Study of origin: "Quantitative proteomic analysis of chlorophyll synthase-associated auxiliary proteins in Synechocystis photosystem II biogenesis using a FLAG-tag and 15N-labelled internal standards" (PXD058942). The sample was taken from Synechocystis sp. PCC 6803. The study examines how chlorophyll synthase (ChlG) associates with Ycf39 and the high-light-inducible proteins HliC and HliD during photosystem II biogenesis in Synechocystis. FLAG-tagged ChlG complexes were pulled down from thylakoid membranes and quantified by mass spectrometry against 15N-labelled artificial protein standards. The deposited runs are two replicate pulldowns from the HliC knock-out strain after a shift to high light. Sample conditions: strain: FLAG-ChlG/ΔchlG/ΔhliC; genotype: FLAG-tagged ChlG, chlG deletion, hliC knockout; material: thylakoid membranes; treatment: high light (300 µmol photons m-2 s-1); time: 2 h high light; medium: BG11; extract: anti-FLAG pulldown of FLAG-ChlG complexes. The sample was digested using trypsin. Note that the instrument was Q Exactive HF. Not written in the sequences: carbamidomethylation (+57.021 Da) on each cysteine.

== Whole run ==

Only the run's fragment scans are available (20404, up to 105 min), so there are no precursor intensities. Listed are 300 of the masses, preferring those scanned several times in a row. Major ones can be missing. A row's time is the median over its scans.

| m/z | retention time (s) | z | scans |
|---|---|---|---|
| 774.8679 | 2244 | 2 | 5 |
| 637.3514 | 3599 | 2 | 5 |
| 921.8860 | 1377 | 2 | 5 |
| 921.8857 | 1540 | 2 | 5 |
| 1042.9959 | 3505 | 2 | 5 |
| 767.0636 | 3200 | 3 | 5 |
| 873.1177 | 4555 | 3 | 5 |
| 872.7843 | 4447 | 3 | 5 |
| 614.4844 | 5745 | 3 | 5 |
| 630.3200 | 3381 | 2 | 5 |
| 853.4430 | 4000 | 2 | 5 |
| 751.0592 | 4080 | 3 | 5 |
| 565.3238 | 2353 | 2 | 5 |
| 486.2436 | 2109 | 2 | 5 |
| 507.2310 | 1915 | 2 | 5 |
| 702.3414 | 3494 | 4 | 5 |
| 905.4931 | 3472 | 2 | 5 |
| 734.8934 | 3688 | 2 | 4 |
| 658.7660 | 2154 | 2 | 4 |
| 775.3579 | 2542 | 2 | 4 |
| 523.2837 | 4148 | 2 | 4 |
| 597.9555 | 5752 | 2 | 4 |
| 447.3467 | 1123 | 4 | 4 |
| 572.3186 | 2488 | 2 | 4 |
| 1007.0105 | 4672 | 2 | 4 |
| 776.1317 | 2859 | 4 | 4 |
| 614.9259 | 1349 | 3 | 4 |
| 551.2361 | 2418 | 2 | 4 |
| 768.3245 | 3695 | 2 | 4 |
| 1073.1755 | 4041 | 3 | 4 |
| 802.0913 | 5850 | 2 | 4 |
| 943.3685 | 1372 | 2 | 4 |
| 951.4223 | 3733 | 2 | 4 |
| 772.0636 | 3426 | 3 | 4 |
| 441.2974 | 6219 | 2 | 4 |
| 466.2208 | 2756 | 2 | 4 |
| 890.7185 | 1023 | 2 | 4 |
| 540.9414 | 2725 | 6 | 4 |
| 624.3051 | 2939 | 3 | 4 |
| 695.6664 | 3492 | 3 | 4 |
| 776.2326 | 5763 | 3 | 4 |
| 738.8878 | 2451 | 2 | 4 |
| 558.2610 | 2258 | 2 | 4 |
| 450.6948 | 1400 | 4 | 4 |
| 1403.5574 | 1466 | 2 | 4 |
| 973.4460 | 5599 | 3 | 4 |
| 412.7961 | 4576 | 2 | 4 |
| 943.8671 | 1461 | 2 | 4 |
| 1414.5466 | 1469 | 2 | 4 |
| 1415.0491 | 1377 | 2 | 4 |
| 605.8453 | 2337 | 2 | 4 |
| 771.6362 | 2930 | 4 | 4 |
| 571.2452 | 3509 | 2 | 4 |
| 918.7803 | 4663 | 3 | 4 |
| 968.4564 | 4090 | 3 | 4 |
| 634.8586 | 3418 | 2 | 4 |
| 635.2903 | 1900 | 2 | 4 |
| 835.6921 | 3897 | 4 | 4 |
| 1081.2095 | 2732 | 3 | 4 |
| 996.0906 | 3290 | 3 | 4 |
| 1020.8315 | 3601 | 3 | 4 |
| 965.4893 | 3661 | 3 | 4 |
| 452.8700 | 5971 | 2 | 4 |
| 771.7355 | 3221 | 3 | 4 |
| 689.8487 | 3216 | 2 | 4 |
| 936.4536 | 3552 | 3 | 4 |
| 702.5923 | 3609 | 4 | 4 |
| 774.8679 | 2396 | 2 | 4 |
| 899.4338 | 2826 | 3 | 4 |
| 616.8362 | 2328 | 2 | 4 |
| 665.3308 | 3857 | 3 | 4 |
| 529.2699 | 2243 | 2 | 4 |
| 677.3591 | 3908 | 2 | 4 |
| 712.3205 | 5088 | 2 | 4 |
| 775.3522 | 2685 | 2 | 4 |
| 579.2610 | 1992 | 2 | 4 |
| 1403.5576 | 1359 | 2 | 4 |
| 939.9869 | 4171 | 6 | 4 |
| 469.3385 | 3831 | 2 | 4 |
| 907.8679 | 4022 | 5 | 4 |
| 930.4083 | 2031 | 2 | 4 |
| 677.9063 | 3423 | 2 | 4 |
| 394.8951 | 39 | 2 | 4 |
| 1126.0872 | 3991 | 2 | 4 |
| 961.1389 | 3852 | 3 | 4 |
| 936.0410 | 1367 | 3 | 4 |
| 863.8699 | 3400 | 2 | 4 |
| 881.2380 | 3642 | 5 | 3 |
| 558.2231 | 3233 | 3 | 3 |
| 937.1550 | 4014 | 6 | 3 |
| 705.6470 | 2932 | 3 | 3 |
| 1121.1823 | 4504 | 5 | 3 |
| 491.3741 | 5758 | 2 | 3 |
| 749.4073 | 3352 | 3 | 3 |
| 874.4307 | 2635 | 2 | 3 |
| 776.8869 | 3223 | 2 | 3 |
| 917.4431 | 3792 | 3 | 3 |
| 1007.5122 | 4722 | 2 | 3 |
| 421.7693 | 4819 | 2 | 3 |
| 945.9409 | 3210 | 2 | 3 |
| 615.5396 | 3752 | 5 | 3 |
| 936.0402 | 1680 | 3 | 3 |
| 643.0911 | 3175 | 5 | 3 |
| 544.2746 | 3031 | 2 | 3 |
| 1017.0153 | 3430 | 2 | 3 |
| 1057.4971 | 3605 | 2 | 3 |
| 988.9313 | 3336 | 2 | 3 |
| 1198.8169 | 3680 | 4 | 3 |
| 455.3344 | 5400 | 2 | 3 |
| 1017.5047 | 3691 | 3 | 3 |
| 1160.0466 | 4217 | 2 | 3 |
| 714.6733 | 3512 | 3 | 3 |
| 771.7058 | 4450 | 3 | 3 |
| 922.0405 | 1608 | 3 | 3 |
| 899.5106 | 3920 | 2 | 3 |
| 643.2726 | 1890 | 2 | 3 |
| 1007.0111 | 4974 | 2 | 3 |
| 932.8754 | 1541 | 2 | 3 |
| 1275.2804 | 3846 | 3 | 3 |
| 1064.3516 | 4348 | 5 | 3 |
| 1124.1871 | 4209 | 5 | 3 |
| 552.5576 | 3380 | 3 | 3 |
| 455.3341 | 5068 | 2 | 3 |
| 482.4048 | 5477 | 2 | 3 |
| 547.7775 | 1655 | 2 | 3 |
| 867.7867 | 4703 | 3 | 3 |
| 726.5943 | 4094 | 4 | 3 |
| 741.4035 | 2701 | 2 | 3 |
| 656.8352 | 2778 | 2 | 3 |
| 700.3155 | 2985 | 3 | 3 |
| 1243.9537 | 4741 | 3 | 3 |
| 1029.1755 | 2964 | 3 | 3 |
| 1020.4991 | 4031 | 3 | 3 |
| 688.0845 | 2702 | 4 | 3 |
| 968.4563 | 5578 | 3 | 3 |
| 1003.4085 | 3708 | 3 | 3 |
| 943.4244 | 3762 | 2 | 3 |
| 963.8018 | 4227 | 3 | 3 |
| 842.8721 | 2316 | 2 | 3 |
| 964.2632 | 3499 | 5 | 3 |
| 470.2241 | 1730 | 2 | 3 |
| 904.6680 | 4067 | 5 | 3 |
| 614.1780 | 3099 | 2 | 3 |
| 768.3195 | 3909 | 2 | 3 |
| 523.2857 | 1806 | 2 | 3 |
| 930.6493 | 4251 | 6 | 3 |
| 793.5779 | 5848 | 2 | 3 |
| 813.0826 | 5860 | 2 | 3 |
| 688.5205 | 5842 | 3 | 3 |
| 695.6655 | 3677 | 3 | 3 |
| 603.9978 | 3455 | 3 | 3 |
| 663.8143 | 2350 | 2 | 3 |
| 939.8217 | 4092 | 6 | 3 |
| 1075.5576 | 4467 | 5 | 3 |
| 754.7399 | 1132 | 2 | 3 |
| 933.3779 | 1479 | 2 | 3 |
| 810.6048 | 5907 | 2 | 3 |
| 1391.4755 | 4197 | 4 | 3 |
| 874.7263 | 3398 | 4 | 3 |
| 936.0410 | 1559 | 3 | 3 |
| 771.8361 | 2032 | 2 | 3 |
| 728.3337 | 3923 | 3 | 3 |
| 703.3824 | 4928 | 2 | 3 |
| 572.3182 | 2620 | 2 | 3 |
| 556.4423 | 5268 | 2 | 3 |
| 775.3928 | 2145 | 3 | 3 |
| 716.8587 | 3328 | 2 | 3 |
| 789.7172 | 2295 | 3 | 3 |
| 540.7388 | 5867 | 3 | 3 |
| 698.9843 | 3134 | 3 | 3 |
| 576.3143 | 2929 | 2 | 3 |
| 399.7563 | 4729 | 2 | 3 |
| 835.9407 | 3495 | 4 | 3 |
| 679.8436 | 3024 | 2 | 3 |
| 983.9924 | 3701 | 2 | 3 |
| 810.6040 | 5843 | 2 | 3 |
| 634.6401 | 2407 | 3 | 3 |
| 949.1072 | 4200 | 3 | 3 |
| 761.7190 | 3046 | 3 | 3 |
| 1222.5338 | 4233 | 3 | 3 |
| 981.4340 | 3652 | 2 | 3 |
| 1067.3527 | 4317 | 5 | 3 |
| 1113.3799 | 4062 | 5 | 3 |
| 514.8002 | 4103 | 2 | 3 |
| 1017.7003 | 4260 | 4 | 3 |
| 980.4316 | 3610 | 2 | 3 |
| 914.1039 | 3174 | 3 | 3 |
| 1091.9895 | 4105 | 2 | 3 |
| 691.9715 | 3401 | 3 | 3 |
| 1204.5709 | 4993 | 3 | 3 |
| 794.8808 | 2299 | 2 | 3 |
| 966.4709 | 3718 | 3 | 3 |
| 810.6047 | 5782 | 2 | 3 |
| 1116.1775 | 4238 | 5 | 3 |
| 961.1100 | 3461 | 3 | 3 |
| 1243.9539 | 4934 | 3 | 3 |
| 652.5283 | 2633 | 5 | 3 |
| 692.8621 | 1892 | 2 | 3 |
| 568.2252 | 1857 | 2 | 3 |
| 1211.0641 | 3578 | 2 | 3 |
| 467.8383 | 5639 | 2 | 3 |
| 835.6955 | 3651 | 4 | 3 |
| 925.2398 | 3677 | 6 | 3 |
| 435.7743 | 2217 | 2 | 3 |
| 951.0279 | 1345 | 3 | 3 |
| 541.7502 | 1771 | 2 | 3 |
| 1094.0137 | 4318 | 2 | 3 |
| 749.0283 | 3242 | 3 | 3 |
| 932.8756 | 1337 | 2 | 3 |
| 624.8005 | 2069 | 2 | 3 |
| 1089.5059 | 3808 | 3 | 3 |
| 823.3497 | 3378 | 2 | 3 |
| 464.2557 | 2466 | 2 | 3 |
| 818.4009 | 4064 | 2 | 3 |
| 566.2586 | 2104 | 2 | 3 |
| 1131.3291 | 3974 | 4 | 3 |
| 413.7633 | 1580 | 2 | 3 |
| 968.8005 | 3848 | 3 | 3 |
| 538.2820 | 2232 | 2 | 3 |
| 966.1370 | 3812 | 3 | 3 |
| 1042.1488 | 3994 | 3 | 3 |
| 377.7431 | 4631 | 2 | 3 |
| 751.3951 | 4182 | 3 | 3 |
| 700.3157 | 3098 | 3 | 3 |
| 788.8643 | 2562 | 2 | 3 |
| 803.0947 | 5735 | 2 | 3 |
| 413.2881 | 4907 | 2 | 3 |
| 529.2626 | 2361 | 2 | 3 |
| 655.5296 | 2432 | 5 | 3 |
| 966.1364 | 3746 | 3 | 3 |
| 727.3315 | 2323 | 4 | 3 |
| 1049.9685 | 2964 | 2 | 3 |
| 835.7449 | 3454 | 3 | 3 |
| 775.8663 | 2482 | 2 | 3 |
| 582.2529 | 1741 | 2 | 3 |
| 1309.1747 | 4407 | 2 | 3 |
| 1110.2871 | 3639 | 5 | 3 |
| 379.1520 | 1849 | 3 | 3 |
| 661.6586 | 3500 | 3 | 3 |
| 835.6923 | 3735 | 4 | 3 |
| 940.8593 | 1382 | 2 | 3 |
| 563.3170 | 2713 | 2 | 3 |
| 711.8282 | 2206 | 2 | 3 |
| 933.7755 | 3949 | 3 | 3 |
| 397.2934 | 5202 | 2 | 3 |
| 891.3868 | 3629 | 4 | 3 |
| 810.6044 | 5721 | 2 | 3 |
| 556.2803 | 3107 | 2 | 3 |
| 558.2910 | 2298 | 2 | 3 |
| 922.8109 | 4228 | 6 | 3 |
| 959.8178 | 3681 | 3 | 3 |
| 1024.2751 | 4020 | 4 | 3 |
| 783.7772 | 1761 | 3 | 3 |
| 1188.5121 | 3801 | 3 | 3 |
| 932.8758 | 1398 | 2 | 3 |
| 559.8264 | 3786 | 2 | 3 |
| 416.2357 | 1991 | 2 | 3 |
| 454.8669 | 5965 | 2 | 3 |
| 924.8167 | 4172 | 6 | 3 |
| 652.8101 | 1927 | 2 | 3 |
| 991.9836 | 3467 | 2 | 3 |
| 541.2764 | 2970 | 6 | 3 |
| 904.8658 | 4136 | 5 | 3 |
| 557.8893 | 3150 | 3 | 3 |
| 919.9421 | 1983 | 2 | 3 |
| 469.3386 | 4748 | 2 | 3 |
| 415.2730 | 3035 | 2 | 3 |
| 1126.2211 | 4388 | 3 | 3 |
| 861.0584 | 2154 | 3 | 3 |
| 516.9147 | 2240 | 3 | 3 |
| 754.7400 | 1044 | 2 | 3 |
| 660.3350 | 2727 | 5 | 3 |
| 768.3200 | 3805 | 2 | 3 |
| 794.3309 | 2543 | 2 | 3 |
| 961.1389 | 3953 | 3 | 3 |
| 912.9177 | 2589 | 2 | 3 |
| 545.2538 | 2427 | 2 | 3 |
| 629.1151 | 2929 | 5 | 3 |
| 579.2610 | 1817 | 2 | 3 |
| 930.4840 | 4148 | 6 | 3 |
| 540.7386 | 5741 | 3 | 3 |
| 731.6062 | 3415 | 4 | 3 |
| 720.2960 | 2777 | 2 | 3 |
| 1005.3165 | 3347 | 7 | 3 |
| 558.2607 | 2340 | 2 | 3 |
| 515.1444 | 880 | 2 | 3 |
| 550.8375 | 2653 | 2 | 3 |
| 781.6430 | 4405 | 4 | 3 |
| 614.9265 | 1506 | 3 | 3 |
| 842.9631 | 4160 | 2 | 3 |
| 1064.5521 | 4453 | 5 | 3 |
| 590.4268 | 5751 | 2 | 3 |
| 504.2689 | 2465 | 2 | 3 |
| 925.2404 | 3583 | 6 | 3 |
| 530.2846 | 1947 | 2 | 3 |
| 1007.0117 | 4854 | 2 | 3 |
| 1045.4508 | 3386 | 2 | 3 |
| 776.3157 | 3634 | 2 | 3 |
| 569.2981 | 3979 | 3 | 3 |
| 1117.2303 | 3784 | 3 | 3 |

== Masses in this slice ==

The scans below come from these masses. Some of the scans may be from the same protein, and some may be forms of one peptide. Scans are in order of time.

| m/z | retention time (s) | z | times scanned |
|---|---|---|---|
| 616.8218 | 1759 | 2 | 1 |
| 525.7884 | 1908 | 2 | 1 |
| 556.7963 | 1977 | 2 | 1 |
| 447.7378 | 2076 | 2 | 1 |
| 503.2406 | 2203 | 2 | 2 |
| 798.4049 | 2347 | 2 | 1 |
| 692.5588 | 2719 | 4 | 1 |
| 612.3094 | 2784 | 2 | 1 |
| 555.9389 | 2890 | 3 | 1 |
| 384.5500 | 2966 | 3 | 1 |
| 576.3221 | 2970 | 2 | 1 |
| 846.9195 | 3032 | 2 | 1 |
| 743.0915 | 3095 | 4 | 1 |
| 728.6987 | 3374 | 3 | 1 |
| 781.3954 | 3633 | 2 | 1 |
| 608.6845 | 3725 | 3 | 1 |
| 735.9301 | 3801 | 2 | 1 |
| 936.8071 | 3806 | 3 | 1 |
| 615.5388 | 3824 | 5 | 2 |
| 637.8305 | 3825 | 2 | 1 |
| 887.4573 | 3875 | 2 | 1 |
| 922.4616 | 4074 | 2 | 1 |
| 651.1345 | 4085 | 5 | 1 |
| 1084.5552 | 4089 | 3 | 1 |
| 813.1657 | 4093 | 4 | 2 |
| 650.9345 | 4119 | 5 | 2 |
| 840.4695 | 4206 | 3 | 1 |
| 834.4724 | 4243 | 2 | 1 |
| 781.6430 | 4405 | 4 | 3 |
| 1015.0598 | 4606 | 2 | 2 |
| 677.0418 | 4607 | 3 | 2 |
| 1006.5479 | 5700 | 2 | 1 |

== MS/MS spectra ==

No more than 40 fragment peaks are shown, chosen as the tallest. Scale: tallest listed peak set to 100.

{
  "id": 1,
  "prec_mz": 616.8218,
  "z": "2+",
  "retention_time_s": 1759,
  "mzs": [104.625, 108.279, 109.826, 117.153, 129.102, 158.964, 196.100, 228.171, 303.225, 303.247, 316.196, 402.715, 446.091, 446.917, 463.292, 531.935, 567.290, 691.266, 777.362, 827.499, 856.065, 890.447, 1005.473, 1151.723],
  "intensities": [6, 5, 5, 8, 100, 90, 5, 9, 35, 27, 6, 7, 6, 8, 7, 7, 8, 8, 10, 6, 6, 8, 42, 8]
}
Assignment: VKDLSDEDALK
ID confidence: fairly high, 90%
Protein: Small ribosomal subunit protein uS13 (rpsM, P73299)
Assignments: y1-H2O (129.102), b2 (228.171), y10++ (567.290), y7 (777.362), y8 (890.447), y9 (1005.473)

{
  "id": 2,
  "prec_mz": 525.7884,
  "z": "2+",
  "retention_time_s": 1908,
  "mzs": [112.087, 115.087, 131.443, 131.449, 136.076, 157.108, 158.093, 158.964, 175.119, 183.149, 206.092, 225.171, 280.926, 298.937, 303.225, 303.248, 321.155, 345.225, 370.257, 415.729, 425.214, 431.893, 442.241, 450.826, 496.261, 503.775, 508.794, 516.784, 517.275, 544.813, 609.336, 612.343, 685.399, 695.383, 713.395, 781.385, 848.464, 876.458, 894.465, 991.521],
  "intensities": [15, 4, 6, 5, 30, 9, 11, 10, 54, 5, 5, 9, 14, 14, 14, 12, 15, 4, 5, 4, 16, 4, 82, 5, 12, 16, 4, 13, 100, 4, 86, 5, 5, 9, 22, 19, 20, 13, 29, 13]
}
Assignment: RLGDIGTYR
ID confidence: high, 99%
Protein: Small ribosomal subunit protein uS13 (rpsM, P73299)
Assignments: Imm-R-NH3 (112.087), Imm-Y (136.076), y1-H2O (157.108), y1-NH3 (158.093), y1 (175.119), y2-NH3 (321.155), b4-NH3 (425.214), b4 (442.241), prec-H2O++ (516.784), prec-NH3++ (517.275), y5 (609.336), b6 (612.343), a7 (685.399), b7-H2O (695.383), b7 (713.395), y7 (781.385), a8 (848.464), b8 (876.458), y8 (894.465)

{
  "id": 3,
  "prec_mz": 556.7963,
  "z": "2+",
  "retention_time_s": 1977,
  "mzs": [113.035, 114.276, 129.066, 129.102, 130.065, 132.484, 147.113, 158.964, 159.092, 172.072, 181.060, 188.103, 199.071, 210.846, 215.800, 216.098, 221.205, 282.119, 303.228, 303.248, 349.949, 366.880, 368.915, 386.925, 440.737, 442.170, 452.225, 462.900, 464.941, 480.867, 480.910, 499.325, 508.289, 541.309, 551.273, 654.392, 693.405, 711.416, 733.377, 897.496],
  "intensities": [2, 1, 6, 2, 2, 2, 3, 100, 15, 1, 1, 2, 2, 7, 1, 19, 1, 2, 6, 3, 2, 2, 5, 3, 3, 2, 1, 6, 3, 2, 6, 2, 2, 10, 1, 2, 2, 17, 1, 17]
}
Assignment: TNWGIGHSIK
ID confidence: high, 99%
Protein: Photosystem I P700 chlorophyll a apoprotein A2 (psaB, P29255)
Assignments: y1-H2O (129.102), y1 (147.113), Imm-W (159.092), a2 (188.103), b2-NH3 (199.071), b2 (216.098), int GHS (282.119), y8-NH3++ (440.737), b4-NH3 (442.170), y5 (541.309), y6 (654.392), y7-H2O (693.405), y7 (711.416), y8 (897.496)

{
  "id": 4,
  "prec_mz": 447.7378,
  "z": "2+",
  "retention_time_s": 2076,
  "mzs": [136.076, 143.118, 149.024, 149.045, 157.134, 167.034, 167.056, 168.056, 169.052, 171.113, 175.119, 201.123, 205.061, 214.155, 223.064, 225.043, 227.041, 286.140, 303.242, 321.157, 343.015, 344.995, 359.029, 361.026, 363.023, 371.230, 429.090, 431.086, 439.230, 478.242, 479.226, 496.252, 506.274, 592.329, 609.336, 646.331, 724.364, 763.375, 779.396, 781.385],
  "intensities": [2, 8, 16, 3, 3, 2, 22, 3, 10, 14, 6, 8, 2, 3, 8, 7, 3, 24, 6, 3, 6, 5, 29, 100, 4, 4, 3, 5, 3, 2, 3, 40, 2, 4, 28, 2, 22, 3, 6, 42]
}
Compared with scan 2, this peptide measures about 156.10 Da lighter. Recurring here: scan 2's y1, y5 and y7. Shifted by that mass: that scan's b4 to 286.140 (b3 here).
Assignment: LGDIGTYR
ID confidence: high, 99%
Protein: Small ribosomal subunit protein uS13 (rpsM, P73299)
Assignments: Imm-Y (136.076), a2 (143.118), b2 (171.113), y1 (175.119), b3 (286.140), y2-NH3 (321.157), y3 (439.230), y4-H2O (478.242), y4-NH3 (479.226), y4 (496.252), y5 (609.336), y6 (724.364), y7-H2O (763.375), y7 (781.385)

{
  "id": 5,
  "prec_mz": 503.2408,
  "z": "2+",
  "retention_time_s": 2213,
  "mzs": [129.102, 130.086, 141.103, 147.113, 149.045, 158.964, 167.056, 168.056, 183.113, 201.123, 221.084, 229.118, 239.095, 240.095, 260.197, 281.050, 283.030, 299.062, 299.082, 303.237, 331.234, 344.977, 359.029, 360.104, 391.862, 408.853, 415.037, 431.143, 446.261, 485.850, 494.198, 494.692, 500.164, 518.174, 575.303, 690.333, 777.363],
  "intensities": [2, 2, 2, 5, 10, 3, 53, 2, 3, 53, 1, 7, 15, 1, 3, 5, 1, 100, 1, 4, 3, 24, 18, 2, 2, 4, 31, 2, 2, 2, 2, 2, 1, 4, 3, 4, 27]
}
Assignment: DLSDEDALK
ID confidence: high, 99%
Protein: Small ribosomal subunit protein uS13 (rpsM, P73299)
Assignments: y1-H2O (129.102), y1-NH3 (130.086), y1 (147.113), a2 (201.123), b2 (229.118), y2 (260.197), y3 (331.234), int DED (360.104), int DEDA (431.143), y4 (446.261), y5 (575.303), y6 (690.333), y7 (777.363)

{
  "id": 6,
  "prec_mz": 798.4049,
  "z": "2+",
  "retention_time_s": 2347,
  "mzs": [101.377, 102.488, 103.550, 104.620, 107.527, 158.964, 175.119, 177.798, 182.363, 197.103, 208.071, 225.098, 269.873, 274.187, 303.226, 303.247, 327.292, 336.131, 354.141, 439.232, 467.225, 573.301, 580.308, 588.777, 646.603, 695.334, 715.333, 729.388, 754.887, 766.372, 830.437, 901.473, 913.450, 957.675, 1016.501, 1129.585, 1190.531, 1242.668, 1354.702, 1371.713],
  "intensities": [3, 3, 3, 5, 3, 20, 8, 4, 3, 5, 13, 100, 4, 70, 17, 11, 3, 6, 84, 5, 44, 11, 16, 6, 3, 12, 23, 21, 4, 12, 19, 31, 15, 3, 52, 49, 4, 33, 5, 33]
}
Assignment: SHEILDATGVSPDVR
ID confidence: high, 99%
Protein: Small ribosomal subunit protein uS13 (rpsM, P73299)
Assignments: y1 (175.119), a2 (197.103), b2 (225.098), y2 (274.187), b3-H2O (336.131), b3 (354.141), a4 (439.232), b4 (467.225), y5 (573.301), b5 (580.308), b6 (695.334), y7 (729.388), y14++ (754.887), b7 (766.372), y8 (830.437), y9 (901.473), y10 (1016.501), y11 (1129.585), y12 (1242.668), y13 (1371.713)

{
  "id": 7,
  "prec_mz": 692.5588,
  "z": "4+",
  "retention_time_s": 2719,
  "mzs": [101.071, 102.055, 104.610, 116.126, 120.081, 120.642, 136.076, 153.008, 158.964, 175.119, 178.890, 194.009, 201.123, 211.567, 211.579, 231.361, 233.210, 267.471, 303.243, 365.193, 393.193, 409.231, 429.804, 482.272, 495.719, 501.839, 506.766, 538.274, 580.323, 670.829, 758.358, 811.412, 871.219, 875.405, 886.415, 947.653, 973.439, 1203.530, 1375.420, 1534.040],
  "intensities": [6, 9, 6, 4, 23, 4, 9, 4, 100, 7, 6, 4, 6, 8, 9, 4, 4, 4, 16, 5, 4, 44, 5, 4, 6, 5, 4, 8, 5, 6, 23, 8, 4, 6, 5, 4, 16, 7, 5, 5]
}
Assignment: QVHSFFEDSQDLETESQGYEPHR with an M+2 precursor
ID confidence: fairly high, 90%
Protein: Slr1472 protein (slr1472, P74156)
Assignments: a1 (101.071), Imm-E (102.055), Imm-F (120.081), Imm-Y (136.076), y1 (175.119), b3 (365.193), y3 (409.231), b8++ (495.719), y4 (538.274), y6 (758.358), b7 (875.405), y7 (886.415), y10 (1203.530)

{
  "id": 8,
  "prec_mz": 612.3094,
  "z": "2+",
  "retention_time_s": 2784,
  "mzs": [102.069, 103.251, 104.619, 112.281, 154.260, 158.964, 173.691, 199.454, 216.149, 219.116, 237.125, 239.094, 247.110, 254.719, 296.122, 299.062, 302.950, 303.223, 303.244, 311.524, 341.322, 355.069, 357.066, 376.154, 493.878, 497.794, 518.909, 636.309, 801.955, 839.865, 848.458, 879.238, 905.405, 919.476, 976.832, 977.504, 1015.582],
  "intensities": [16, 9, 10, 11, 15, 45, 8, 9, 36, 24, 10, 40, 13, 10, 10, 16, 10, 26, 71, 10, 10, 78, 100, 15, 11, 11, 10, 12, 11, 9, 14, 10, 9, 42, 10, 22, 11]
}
Assignment: M[Oxidation]VEVIEAFNR
ID confidence: fairly high, 90%
Protein: Sll1785 protein (sll1785, P73600)
Assignments: a2 (219.116), b2 (247.110), b3 (376.154), y5 (636.309), y7 (848.458), y8 (977.504)

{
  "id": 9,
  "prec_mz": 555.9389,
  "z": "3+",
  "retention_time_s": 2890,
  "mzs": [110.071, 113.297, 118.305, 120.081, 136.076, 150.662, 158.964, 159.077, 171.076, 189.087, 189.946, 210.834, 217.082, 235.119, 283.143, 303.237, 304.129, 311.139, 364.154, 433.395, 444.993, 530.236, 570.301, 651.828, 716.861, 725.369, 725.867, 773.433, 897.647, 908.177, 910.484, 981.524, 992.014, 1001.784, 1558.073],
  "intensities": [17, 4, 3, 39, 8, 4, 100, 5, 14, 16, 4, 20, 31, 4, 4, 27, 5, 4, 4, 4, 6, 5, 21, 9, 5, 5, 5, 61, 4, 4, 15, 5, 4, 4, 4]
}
Assignment: TDFYSAAHPTWLTR
ID confidence: fairly high, 90%
Protein: Sll1338 protein (sll1338, P74534)
Assignments: Imm-H (110.071), Imm-F (120.081), Imm-Y (136.076), int SA (159.077), a2 (189.087), b2 (217.082), int HP (235.119), int FY-CO (283.143), int FY (311.139), b3 (364.154), y10++ (570.301), y11++ (651.828), y12-NH3++ (716.861), y12++ (725.369), y12++ isotope (725.867), y6 (773.433), y7 (910.484), y8 (981.524)

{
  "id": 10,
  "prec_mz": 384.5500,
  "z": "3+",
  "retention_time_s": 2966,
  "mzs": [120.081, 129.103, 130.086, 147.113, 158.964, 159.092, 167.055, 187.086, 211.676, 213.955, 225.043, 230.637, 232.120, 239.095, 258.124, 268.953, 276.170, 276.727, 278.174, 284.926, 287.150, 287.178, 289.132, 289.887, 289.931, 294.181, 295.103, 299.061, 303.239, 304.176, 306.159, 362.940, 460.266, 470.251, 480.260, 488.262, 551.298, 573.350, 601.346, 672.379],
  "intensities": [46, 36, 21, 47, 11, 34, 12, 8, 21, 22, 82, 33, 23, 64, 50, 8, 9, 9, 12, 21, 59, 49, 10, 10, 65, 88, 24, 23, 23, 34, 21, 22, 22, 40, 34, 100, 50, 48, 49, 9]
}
Assignment: FRPSLAWFK
ID confidence: high, 99%
Protein: Photosystem I P700 chlorophyll a apoprotein A2 (psaB, P29255)
Assignments: Imm-F (120.081), y1-H2O (129.103), y1-NH3 (130.086), y1 (147.113), Imm-W (159.092), y3-NH3++ (232.120), int AW (258.124), y2-H2O (276.170), b2-NH3 (287.150), y2 (294.181), b2 (304.176), a4 (460.266), b4-H2O (470.251), y3 (480.260), b4 (488.262), y4 (551.298), a5 (573.350), b5 (601.346), b6 (672.379)

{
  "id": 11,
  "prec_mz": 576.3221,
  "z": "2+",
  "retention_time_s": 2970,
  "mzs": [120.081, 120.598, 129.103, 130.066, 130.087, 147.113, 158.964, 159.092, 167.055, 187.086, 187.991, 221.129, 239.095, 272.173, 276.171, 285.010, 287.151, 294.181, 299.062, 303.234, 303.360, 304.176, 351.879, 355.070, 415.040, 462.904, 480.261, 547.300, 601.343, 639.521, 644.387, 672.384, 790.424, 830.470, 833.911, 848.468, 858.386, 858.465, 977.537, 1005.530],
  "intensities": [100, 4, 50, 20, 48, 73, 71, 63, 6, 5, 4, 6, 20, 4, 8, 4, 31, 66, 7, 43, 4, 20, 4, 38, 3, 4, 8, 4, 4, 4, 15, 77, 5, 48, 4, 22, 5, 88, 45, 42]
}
The same neutral mass as scan 10, at another charge and at about the same time. The peaks in common include scan 10's b2, b5, b6, y1, y2 and y3.
Assignment: FRPSLAWFK
ID confidence: high, 99%
Protein: Photosystem I P700 chlorophyll a apoprotein A2 (psaB, P29255)
Assignments: Imm-F (120.081), y1-H2O (129.103), y1-NH3 (130.087), y1 (147.113), Imm-W (159.092), y2-H2O (276.171), b2-NH3 (287.151), y2 (294.181), b2 (304.176), y3 (480.261), b5 (601.343), a6 (644.387), b6 (672.384), a7 (830.470), y7 (848.468), b7 (858.465), a8 (977.537), b8 (1005.530)

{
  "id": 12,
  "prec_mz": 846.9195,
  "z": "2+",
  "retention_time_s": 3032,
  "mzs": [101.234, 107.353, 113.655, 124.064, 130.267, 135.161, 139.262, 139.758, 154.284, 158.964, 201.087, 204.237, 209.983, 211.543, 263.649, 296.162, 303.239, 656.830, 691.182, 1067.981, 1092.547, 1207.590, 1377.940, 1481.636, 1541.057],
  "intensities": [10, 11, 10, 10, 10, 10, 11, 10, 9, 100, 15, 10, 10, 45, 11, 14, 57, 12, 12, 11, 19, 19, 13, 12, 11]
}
Assignment: EAIATDPIDQYSLEK
ID confidence: low, 60%
Protein: Sll0283 protein (sll0283, Q55913), if the peptide is right
Assignments: b2 (201.087), b3-H2O (296.162), y9 (1092.547), y10 (1207.590)

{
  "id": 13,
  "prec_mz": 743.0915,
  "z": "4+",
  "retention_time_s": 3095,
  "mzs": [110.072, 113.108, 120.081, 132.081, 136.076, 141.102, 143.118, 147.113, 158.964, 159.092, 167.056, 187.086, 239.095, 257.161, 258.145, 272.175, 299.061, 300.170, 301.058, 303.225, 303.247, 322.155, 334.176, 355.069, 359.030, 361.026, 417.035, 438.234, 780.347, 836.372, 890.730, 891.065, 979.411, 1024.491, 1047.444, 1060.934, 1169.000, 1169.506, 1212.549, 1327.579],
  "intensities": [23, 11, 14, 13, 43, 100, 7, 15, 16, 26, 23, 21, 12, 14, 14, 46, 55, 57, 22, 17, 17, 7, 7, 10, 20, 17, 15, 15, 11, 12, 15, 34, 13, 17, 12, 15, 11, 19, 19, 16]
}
Assignment: IWYGIATAHDFETHDGMTEENLYQK
ID confidence: fairly high, 90%
Protein: Photosystem I P700 chlorophyll a apoprotein A2 (psaB, P29255)
Assignments: Imm-H (110.072), Imm-F (120.081), Imm-Y (136.076), y1 (147.113), Imm-W (159.092), y2-H2O (257.161), y2-NH3 (258.145), a2 (272.175), b2 (300.170), int YGI (334.176), y3 (438.234), y22+++ (836.372), y23+++ (890.730), y23+++ isotope (891.065), y8 (1024.491), y17++ (1047.444), y20++ (1169.000), y20++ isotope (1169.506), y10 (1212.549), y11 (1327.579)

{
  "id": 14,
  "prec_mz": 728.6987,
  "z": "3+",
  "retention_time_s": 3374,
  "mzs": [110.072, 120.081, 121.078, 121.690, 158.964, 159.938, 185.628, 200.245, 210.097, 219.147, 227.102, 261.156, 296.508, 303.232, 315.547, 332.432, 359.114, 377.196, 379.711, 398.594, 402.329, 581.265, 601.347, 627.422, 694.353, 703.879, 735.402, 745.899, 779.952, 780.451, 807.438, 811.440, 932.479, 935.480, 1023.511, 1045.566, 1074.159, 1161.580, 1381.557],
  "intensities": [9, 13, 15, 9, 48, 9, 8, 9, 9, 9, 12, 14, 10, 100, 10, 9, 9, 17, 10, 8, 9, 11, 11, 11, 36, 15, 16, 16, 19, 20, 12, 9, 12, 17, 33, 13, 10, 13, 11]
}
Assignment: LDHSQLLTDPEEAVEFVNK
ID confidence: fairly high, 90%
Protein: Fructose-bisphosphate aldolase class 2 (fbaA, Q55664)
Assignments: Imm-H (110.072), Imm-F (120.081), y2 (261.156), b5 (581.265), b6 (694.353), y6 (735.402), b7 (807.438), y8 (935.480), b9 (1023.511), y10 (1161.580)

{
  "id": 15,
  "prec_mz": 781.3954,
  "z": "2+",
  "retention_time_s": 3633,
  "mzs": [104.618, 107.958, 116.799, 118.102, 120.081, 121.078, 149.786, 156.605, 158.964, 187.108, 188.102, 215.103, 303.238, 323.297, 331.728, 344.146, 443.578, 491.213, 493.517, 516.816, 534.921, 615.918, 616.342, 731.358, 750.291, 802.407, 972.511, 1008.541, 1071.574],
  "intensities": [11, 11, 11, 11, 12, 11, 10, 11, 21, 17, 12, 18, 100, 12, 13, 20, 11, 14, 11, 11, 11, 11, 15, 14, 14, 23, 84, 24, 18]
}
Assignment: DVEFVGIADVNVER
ID confidence: high, 99%
Protein: Slr0338 protein (slr0338, Q55548)
Assignments: Imm-F (120.081), a2 (187.108), b2 (215.103), b3 (344.146), b4 (491.213), y5 (616.342), y7 (802.407), y9 (972.511), y10 (1071.574)

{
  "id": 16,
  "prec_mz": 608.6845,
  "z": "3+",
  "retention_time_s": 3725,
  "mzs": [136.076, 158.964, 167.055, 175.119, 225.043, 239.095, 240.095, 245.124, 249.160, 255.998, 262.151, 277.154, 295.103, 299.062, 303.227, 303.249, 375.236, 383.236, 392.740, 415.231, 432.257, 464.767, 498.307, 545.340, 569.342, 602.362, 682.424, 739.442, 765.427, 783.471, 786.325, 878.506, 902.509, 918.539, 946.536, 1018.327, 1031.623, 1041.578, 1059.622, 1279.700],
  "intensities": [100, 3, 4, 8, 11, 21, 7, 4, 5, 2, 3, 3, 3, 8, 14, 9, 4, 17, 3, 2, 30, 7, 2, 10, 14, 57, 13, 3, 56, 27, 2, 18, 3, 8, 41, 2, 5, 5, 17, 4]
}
Assignment: RVEIALTYLYGIGLSR
ID confidence: high, 99%
Protein: Small ribosomal subunit protein uS13 (rpsM, P73299)
Assignments: Imm-Y (136.076), y1 (175.119), y2-NH3 (245.124), int YL-CO (249.160), y2 (262.151), int YL (277.154), y3 (375.236), b7-H2O++ (383.236), y4-NH3 (415.231), y4 (432.257), b8-H2O++ (464.767), b4 (498.307), y5 (545.340), b5 (569.342), y6 (602.362), b6 (682.424), y7 (765.427), b7 (783.471), y8 (878.506), a8 (918.539), b8 (946.536), a9 (1031.623), y9 (1041.578), b9 (1059.622), b11 (1279.700)

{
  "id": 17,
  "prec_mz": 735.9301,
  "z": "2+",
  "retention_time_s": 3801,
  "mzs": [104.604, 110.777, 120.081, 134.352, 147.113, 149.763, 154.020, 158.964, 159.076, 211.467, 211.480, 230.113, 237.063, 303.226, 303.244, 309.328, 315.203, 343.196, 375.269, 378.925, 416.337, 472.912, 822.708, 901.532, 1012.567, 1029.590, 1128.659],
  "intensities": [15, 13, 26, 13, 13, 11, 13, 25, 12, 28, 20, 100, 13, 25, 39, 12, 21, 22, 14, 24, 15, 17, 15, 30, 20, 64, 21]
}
Assignment: TGALVQLSNLIDVK
ID confidence: fairly high, 90%
Protein: Cation or drug efflux system protein (slr0369, Q55584)
Assignments: y1 (147.113), b2 (159.076), b3 (230.113), a4 (315.203), b4 (343.196), y8 (901.532), y9-NH3 (1012.567), y9 (1029.590), y10 (1128.659)

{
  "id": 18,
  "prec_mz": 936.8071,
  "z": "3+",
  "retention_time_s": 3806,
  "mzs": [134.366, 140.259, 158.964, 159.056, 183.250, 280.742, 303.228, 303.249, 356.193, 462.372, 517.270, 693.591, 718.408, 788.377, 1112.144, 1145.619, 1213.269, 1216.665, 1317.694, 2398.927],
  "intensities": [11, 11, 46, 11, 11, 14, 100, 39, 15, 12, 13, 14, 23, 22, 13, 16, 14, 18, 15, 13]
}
Assignment: QVQVTTNYVGSDAQTAVDNVTTVLER
ID confidence: low, 60%
Protein: Cation or drug efflux system protein (slr0369, Q55584), if the peptide is right
Assignments: b3 (356.193), y6 (718.408), y10 (1145.619), y11 (1216.665), y12 (1317.694)

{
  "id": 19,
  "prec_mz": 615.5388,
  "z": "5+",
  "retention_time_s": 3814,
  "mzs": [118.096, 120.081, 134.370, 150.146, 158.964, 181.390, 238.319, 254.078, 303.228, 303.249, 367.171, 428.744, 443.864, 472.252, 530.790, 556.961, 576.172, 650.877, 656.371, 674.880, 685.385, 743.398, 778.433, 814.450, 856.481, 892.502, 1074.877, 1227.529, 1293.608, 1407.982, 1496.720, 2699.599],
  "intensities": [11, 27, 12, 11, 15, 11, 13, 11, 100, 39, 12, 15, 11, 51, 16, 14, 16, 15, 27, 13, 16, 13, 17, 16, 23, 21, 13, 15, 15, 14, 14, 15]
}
Assignment: LNHHLAGLFGVSSLAWAGHLVHVAIPEAR with an M+1 precursor
ID confidence: fairly high, 90%
Protein: Photosystem I P700 chlorophyll a apoprotein A2 (psaB, P29255)
Assignments: Imm-F (120.081), b8++ (428.744), y4 (472.252), b10++ (530.790), y6 (656.371), y13++ (685.385), b7 (743.398), y14++ (778.433), b8 (856.481), y8 (892.502)

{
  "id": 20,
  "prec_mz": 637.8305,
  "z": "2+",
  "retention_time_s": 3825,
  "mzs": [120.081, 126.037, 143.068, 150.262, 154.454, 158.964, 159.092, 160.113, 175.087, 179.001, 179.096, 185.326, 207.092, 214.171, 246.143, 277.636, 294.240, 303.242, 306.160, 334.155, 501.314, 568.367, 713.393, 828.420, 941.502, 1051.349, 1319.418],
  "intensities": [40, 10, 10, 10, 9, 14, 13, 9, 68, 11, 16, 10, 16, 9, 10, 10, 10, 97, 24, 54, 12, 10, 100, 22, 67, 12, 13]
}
Assignment: FWLDPDALAAR
ID confidence: fairly high, 90%
Protein: Cation or drug efflux system protein (slr0369, Q55584)
Assignments: Imm-F (120.081), Imm-W (159.092), a2 (306.160), b2 (334.155), y5 (501.314), y7 (713.393), y8 (828.420), y9 (941.502)

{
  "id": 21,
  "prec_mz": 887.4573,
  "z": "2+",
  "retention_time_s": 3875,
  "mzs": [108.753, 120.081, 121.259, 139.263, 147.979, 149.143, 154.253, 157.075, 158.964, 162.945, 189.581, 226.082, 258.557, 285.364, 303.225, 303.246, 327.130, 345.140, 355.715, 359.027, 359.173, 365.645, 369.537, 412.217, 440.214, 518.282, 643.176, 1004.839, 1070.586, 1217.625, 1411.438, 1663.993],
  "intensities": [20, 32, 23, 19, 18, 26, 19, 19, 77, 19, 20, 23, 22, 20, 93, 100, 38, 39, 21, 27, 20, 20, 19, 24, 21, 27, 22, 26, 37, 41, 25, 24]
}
Assignment: ENTLVM[Oxidation]GPWLVIEEK
ID confidence: fairly high, 90%
Protein: Slr1472 protein (slr1472, P74156)
Assignments: b2-H2O (226.082), b3-H2O (327.130), b3 (345.140), b4-H2O (440.214), y4 (518.282), y9 (1070.586), y10 (1217.625)

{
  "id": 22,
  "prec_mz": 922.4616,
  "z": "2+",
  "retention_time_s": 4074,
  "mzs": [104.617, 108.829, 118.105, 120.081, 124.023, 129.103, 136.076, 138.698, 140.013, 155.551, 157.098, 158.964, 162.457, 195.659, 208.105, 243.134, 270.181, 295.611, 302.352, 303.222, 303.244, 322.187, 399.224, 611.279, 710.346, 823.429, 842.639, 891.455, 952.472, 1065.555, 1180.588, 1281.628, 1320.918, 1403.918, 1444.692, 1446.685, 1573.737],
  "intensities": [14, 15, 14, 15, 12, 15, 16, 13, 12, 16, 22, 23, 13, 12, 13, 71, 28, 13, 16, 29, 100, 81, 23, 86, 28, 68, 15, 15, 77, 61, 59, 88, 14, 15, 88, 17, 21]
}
Assignment: no reliable match
Part of the spectrum fits: GVLEYTDLELVSSDFR, charge 2, m/z 921.96; its peaks: b2 (157.098), b3 (270.181), y2 (322.187), b4 (399.224), y5 (611.279), y6 (710.346), y7 (823.429), y8 (952.472), y9 (1065.555), y10 (1180.588), y11 (1281.628), y12 (1444.692), y13 (1573.737)

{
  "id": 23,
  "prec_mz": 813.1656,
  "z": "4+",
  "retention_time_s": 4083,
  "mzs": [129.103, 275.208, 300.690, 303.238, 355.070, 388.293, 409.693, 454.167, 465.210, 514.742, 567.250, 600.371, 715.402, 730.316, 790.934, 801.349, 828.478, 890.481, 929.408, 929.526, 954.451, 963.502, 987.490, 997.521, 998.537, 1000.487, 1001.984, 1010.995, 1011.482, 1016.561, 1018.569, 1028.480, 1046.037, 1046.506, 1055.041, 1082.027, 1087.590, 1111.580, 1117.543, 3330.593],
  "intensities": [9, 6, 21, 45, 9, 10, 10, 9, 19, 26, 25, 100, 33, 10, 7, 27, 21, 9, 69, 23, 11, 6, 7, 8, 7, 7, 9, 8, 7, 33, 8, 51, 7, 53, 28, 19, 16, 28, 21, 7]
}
Assignment: SNDHIYAQVIDDVAQHTLAAASTLDPDLKK
ID confidence: high, 99%
Protein: Large ribosomal subunit protein uL18 (rplR, P73305)
Assignments: y1-H2O (129.103), y2 (275.208), y5++ (300.690), y3 (388.293), b4 (454.167), b8++ (465.210), b9++ (514.742), b5 (567.250), y5 (600.371), y6 (715.402), b6 (730.316), y15++ (790.934), b7 (801.349), y7 (828.478), y17++ (890.481), b8 (929.408), y8 (929.526), b17++ (954.451), y19++ (997.521), y9-H2O (998.537), a9 (1000.487), b18-H2O++ (1001.984), b18++ (1010.995), y9 (1016.561), b9 (1028.480), y20-H2O++ (1046.037), b19++ (1046.506), y20++ (1055.041), b20++ (1082.027), y10 (1087.590), y21++ (1111.580), b21++ (1117.543)

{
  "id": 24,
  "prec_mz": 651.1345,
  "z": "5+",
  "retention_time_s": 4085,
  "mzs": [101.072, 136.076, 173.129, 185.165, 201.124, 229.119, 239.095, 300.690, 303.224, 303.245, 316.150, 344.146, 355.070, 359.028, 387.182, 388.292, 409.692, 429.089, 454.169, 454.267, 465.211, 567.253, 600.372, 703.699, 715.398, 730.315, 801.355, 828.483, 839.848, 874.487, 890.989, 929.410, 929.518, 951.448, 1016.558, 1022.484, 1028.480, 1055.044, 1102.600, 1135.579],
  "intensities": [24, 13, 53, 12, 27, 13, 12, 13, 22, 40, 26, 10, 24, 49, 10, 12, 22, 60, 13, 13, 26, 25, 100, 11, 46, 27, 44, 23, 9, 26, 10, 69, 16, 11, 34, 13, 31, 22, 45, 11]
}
Assignment: SNDHIYAQVIDDVAQHTLAAASTLDPDLKK with an M+2 precursor
ID confidence: fairly high, 90%
Protein: Large ribosomal subunit protein uL18 (rplR, P73305)
Assignments: Imm-Q (101.072), Imm-Y (136.076), int ID-CO (201.124), int ID (229.119), y5++ (300.690), int IDD (344.146), y3 (388.292), b4 (454.169), int PDLK (454.267), b8++ (465.211), b5 (567.253), y5 (600.372), y20+++ (703.699), y6 (715.398), b6 (730.315), b7 (801.355), y7 (828.483), b8 (929.410), y9 (1016.558), b9 (1028.480), y20++ (1055.044)

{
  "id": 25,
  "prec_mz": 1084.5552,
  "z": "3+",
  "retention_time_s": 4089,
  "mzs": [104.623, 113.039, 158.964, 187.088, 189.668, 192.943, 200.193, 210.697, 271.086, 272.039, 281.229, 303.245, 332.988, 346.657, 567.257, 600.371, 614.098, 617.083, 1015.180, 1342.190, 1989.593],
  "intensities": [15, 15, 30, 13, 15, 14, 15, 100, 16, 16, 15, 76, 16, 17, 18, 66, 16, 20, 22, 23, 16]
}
Assignment: SNDHIYAQVIDDVAQHTLAAASTLDPDLKK with an M+2 precursor
ID confidence: low, 60%
Protein: Large ribosomal subunit protein uL18 (rplR, P73305), if the peptide is right
Assignments: b5 (567.257), y5 (600.371), y25++ (1342.190)

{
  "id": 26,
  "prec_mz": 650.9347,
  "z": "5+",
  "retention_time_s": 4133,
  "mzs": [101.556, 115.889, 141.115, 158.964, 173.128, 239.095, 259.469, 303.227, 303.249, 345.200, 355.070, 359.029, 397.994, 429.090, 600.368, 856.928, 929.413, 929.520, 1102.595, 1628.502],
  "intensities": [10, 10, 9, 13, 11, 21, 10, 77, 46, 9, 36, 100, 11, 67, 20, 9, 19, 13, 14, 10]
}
Assignment: SNDHIYAQVIDDVAQHTLAAASTLDPDLKK with an M+1 precursor
ID confidence: low, 60%
Protein: Large ribosomal subunit protein uL18 (rplR, P73305), if the peptide is right
Assignments: y5 (600.368), b8 (929.413), y8 (929.520), y21-H2O++ (1102.595)

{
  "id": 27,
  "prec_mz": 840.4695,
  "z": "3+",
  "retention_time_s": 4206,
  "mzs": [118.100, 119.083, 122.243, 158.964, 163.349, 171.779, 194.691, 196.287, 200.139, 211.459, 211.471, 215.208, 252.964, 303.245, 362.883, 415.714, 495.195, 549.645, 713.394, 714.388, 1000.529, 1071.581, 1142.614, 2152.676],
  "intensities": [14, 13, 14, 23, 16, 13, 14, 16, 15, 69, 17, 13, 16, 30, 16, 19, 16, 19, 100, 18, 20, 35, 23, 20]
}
Assignment: NIAQVLVQNNVAIAASSLPEVVNR
ID confidence: low, 60%
Protein: Cation or drug efflux system protein (slr0369, Q55584), if the peptide is right
Assignments: a2 (200.139), y6 (713.394), y9 (1000.529), y10 (1071.581), y11 (1142.614)

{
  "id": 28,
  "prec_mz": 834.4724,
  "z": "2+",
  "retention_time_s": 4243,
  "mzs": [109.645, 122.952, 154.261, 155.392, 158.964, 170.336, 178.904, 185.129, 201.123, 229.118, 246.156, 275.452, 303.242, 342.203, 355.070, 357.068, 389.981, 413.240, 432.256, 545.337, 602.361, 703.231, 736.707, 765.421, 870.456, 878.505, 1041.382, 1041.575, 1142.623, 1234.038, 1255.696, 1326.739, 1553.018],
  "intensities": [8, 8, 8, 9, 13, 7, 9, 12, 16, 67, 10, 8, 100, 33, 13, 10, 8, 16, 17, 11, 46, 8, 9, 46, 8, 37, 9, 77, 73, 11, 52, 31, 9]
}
Relative to scan 16, this peptide measures about 156.10 Da lighter. The peaks in common include scan 16's y4, y5, y6, y7, y8 and y9. Moved by the same mass: that scan's b4 to 342.203 (b3 here), b5 to 413.240 (b4 here).
Assignment: VEIALTYLYGIGLSR
ID confidence: high, 99%
Protein: Small ribosomal subunit protein uS13 (rpsM, P73299)
Assignments: int IA (185.129), a2 (201.123), b2 (229.118), b3 (342.203), b4 (413.240), y4 (432.256), y5 (545.337), y6 (602.361), y7 (765.421), y8 (878.505), y9 (1041.575), y10 (1142.623), y11 (1255.696), y12 (1326.739)

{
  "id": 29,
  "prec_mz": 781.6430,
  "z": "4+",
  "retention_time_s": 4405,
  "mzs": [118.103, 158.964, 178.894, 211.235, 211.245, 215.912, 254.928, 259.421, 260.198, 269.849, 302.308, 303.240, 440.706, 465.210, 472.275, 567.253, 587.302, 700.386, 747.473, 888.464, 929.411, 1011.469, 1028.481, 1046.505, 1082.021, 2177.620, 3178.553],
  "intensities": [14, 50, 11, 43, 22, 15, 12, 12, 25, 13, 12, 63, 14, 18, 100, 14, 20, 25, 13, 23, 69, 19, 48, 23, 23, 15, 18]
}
Assignment: SNDHIYAQVIDDVAQHTLAAASTLDPDLK with an M+2 precursor
ID confidence: fairly high, 90%
Protein: Large ribosomal subunit protein uL18 (rplR, P73305)
Assignments: y2 (260.198), b8++ (465.210), y4 (472.275), b5 (567.253), y5 (587.302), y6 (700.386), y8 (888.464), b8 (929.411), b9 (1028.481), b19++ (1046.505), b20++ (1082.021)

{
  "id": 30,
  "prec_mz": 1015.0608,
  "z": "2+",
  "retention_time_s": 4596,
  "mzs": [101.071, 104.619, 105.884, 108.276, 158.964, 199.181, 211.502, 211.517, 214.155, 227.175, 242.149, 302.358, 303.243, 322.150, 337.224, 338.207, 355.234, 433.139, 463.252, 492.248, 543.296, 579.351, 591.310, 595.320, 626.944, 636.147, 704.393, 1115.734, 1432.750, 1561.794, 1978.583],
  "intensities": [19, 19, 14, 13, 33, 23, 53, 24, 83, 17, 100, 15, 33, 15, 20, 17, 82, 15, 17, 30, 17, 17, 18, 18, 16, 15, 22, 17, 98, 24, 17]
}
Assignment: QILIEPVFAQWIQATSGK
ID confidence: fairly high, 90%
Protein: Photosystem I P700 chlorophyll a apoprotein A2 (psaB, P29255)
Assignments: a1 (101.071), int IL-CO (199.181), a2 (214.155), int IL (227.175), b2 (242.149), b3-H2O (337.224), b3-NH3 (338.207), b3 (355.234), y5 (463.252), int PVFAQ (543.296), b5-H2O (579.351), y6 (591.310), y7 (704.393), y13 (1432.750), y14 (1561.794)

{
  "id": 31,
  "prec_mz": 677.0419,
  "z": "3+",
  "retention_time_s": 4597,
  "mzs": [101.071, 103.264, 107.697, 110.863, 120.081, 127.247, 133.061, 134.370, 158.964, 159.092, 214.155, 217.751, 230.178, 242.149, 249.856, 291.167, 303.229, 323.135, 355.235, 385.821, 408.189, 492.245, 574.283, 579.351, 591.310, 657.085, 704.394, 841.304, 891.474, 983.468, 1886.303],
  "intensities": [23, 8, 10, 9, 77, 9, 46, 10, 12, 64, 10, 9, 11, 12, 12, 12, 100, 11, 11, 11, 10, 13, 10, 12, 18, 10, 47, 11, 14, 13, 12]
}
The same neutral mass as scan 30, at another charge and at about the same time. Recurring here: that scan's b2, b3, y6 and y7.
Assignment: QILIEPVFAQWIQATSGK
ID confidence: fairly high, 90%
Protein: Photosystem I P700 chlorophyll a apoprotein A2 (psaB, P29255)
Assignments: a1 (101.071), Imm-F (120.081), Imm-W (159.092), a2 (214.155), b2 (242.149), y3 (291.167), b3 (355.235), y6-NH3 (574.283), b5-H2O (579.351), y6 (591.310), y7 (704.394)

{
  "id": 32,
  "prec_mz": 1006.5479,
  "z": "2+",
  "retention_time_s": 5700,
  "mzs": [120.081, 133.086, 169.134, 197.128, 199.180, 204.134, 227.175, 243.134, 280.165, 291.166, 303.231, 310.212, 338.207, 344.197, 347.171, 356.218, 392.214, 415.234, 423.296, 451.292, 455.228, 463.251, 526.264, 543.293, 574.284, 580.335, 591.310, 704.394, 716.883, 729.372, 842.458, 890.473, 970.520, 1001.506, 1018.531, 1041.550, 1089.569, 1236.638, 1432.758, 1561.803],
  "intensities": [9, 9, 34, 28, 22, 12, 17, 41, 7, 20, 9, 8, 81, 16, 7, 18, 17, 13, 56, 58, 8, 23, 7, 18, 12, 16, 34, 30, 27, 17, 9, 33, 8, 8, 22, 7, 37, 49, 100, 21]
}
Against scan 31, the neutral mass is about 17.02 Da lighter. The peaks in common include scan 31's y3, y6 and y7. Moved by the same mass: that scan's b3 to 338.207.
Assignment: [Gln->pyro-Glu]-QILIEPVFAQWIQATSGK
ID confidence: high, 99%
Protein: Photosystem I P700 chlorophyll a apoprotein A2 (psaB, P29255)
Assignments: Imm-F (120.081), a2 (197.128), int IL-CO (199.180), y2 (204.134), int IL (227.175), int IE (243.134), y3 (291.166), a3 (310.212), b3 (338.207), int PVF (344.197), int FAQ (347.171), int LIE (356.218), y4 (392.214), int PVFA (415.234), a4 (423.296), b4 (451.292), y5 (463.251), int PVFAQ (543.293), y6-NH3 (574.284), b5 (580.335), y6 (591.310), y7 (704.394), y13++ (716.883), int PVFAQW (729.372), y8 (890.473), y9-NH3 (1001.506), y9 (1018.531), y10 (1089.569), y11 (1236.638), y13 (1432.758), y14 (1561.803)

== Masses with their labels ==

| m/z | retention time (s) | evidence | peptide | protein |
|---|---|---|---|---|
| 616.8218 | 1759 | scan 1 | VKDLSDEDALK | rpsM |
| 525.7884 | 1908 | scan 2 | RLGDIGTYR | rpsM |
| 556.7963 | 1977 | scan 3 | TNWGIGHSIK | psaB |
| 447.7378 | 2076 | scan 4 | LGDIGTYR | rpsM |
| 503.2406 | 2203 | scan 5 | DLSDEDALK | rpsM |
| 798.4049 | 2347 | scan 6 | SHEILDATGVSPDVR | rpsM |
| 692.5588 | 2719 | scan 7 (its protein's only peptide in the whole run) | QVHSFFEDSQDLETESQGYEPHR with an M+2 precursor | Slr1472 protein (P74156) (rests on one peptide) |
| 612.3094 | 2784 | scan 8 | M[Oxidation]VEVIEAFNR | Sll1785 protein (P73600) |
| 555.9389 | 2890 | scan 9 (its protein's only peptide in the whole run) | TDFYSAAHPTWLTR | Sll1338 protein (P74534) (rests on one peptide) |
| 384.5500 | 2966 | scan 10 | FRPSLAWFK | psaB |
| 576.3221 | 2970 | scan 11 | FRPSLAWFK | psaB |
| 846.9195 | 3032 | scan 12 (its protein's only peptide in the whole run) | EAIATDPIDQYSLEK (uncertain) | Sll0283 protein (Q55913), if the peptide is right (rests on one peptide) |
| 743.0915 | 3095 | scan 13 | IWYGIATAHDFETHDGMTEENLYQK | psaB |
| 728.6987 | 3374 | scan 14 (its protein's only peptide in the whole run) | LDHSQLLTDPEEAVEFVNK | fbaA (rests on one peptide) |
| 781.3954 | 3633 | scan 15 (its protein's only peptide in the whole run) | DVEFVGIADVNVER | Slr0338 protein (Q55548) (rests on one peptide) |
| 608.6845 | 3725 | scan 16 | RVEIALTYLYGIGLSR | rpsM |
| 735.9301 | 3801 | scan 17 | TGALVQLSNLIDVK | Cation or drug efflux system protein (Q55584) |
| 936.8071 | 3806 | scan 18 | QVQVTTNYVGSDAQTAVDNVTTVLER (uncertain) | Cation or drug efflux system protein (Q55584), if the peptide is right |
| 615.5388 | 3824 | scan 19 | LNHHLAGLFGVSSLAWAGHLVHVAIPEAR with an M+1 precursor | psaB |
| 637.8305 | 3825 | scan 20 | FWLDPDALAAR | Cation or drug efflux system protein (Q55584) |
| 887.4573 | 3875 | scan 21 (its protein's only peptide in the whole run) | ENTLVM[Oxidation]GPWLVIEEK | Slr1472 protein (P74156) (rests on one peptide) |
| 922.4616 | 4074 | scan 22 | no label | - |
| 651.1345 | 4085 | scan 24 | SNDHIYAQVIDDVAQHTLAAASTLDPDLKK with an M+2 precursor | rplR |
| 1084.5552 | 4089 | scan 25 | SNDHIYAQVIDDVAQHTLAAASTLDPDLKK with an M+2 precursor (uncertain) | rplR, if the peptide is right |
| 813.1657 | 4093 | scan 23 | SNDHIYAQVIDDVAQHTLAAASTLDPDLKK | rplR |
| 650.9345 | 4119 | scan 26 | SNDHIYAQVIDDVAQHTLAAASTLDPDLKK with an M+1 precursor (uncertain) | rplR, if the peptide is right |
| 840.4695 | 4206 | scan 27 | NIAQVLVQNNVAIAASSLPEVVNR (uncertain) | Cation or drug efflux system protein (Q55584), if the peptide is right |
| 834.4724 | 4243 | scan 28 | VEIALTYLYGIGLSR | rpsM |
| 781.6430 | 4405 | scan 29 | SNDHIYAQVIDDVAQHTLAAASTLDPDLK with an M+2 precursor | rplR |
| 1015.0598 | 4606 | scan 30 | QILIEPVFAQWIQATSGK | psaB |
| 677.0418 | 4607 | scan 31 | QILIEPVFAQWIQATSGK | psaB |
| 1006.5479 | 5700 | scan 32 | [Gln->pyro-Glu]-QILIEPVFAQWIQATSGK | psaB |

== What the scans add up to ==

- Scans 1, 2, 4, 5, 6, 16 and 28: 7 peptides of Small ribosomal subunit protein uS13 (rpsM, P73299). These scans cover residues 14-55 and 80-88 of its 127 residues.
- Scans 3, 10, 11, 13, 19, 30, 31 and 32: 5 peptides of Photosystem I P700 chlorophyll a apoprotein A2 (psaB, P29255). These scans cover residues 21-45, 161-169, 175-203, 293-302 and 450-467 of its 731 residues.
- Scans 7 and 21: 2 peptides of Slr1472 protein (slr1472, P74156). These scans cover residues 32-46 and 134-156 of its 164 residues.
- Scans 17 and 20: 2 peptides of Cation or drug efflux system protein (slr0369, Q55584). These scans cover residues 196-206 and 802-815 of its 1083 residues. Scans 18 and 27 may belong here too.
- Scans 23, 24 and 29: 2 peptides of Large ribosomal subunit protein uL18 (rplR, P73305). These scans cover residues 34-63 of its 120 residues. Scans 25 and 26 may belong here too.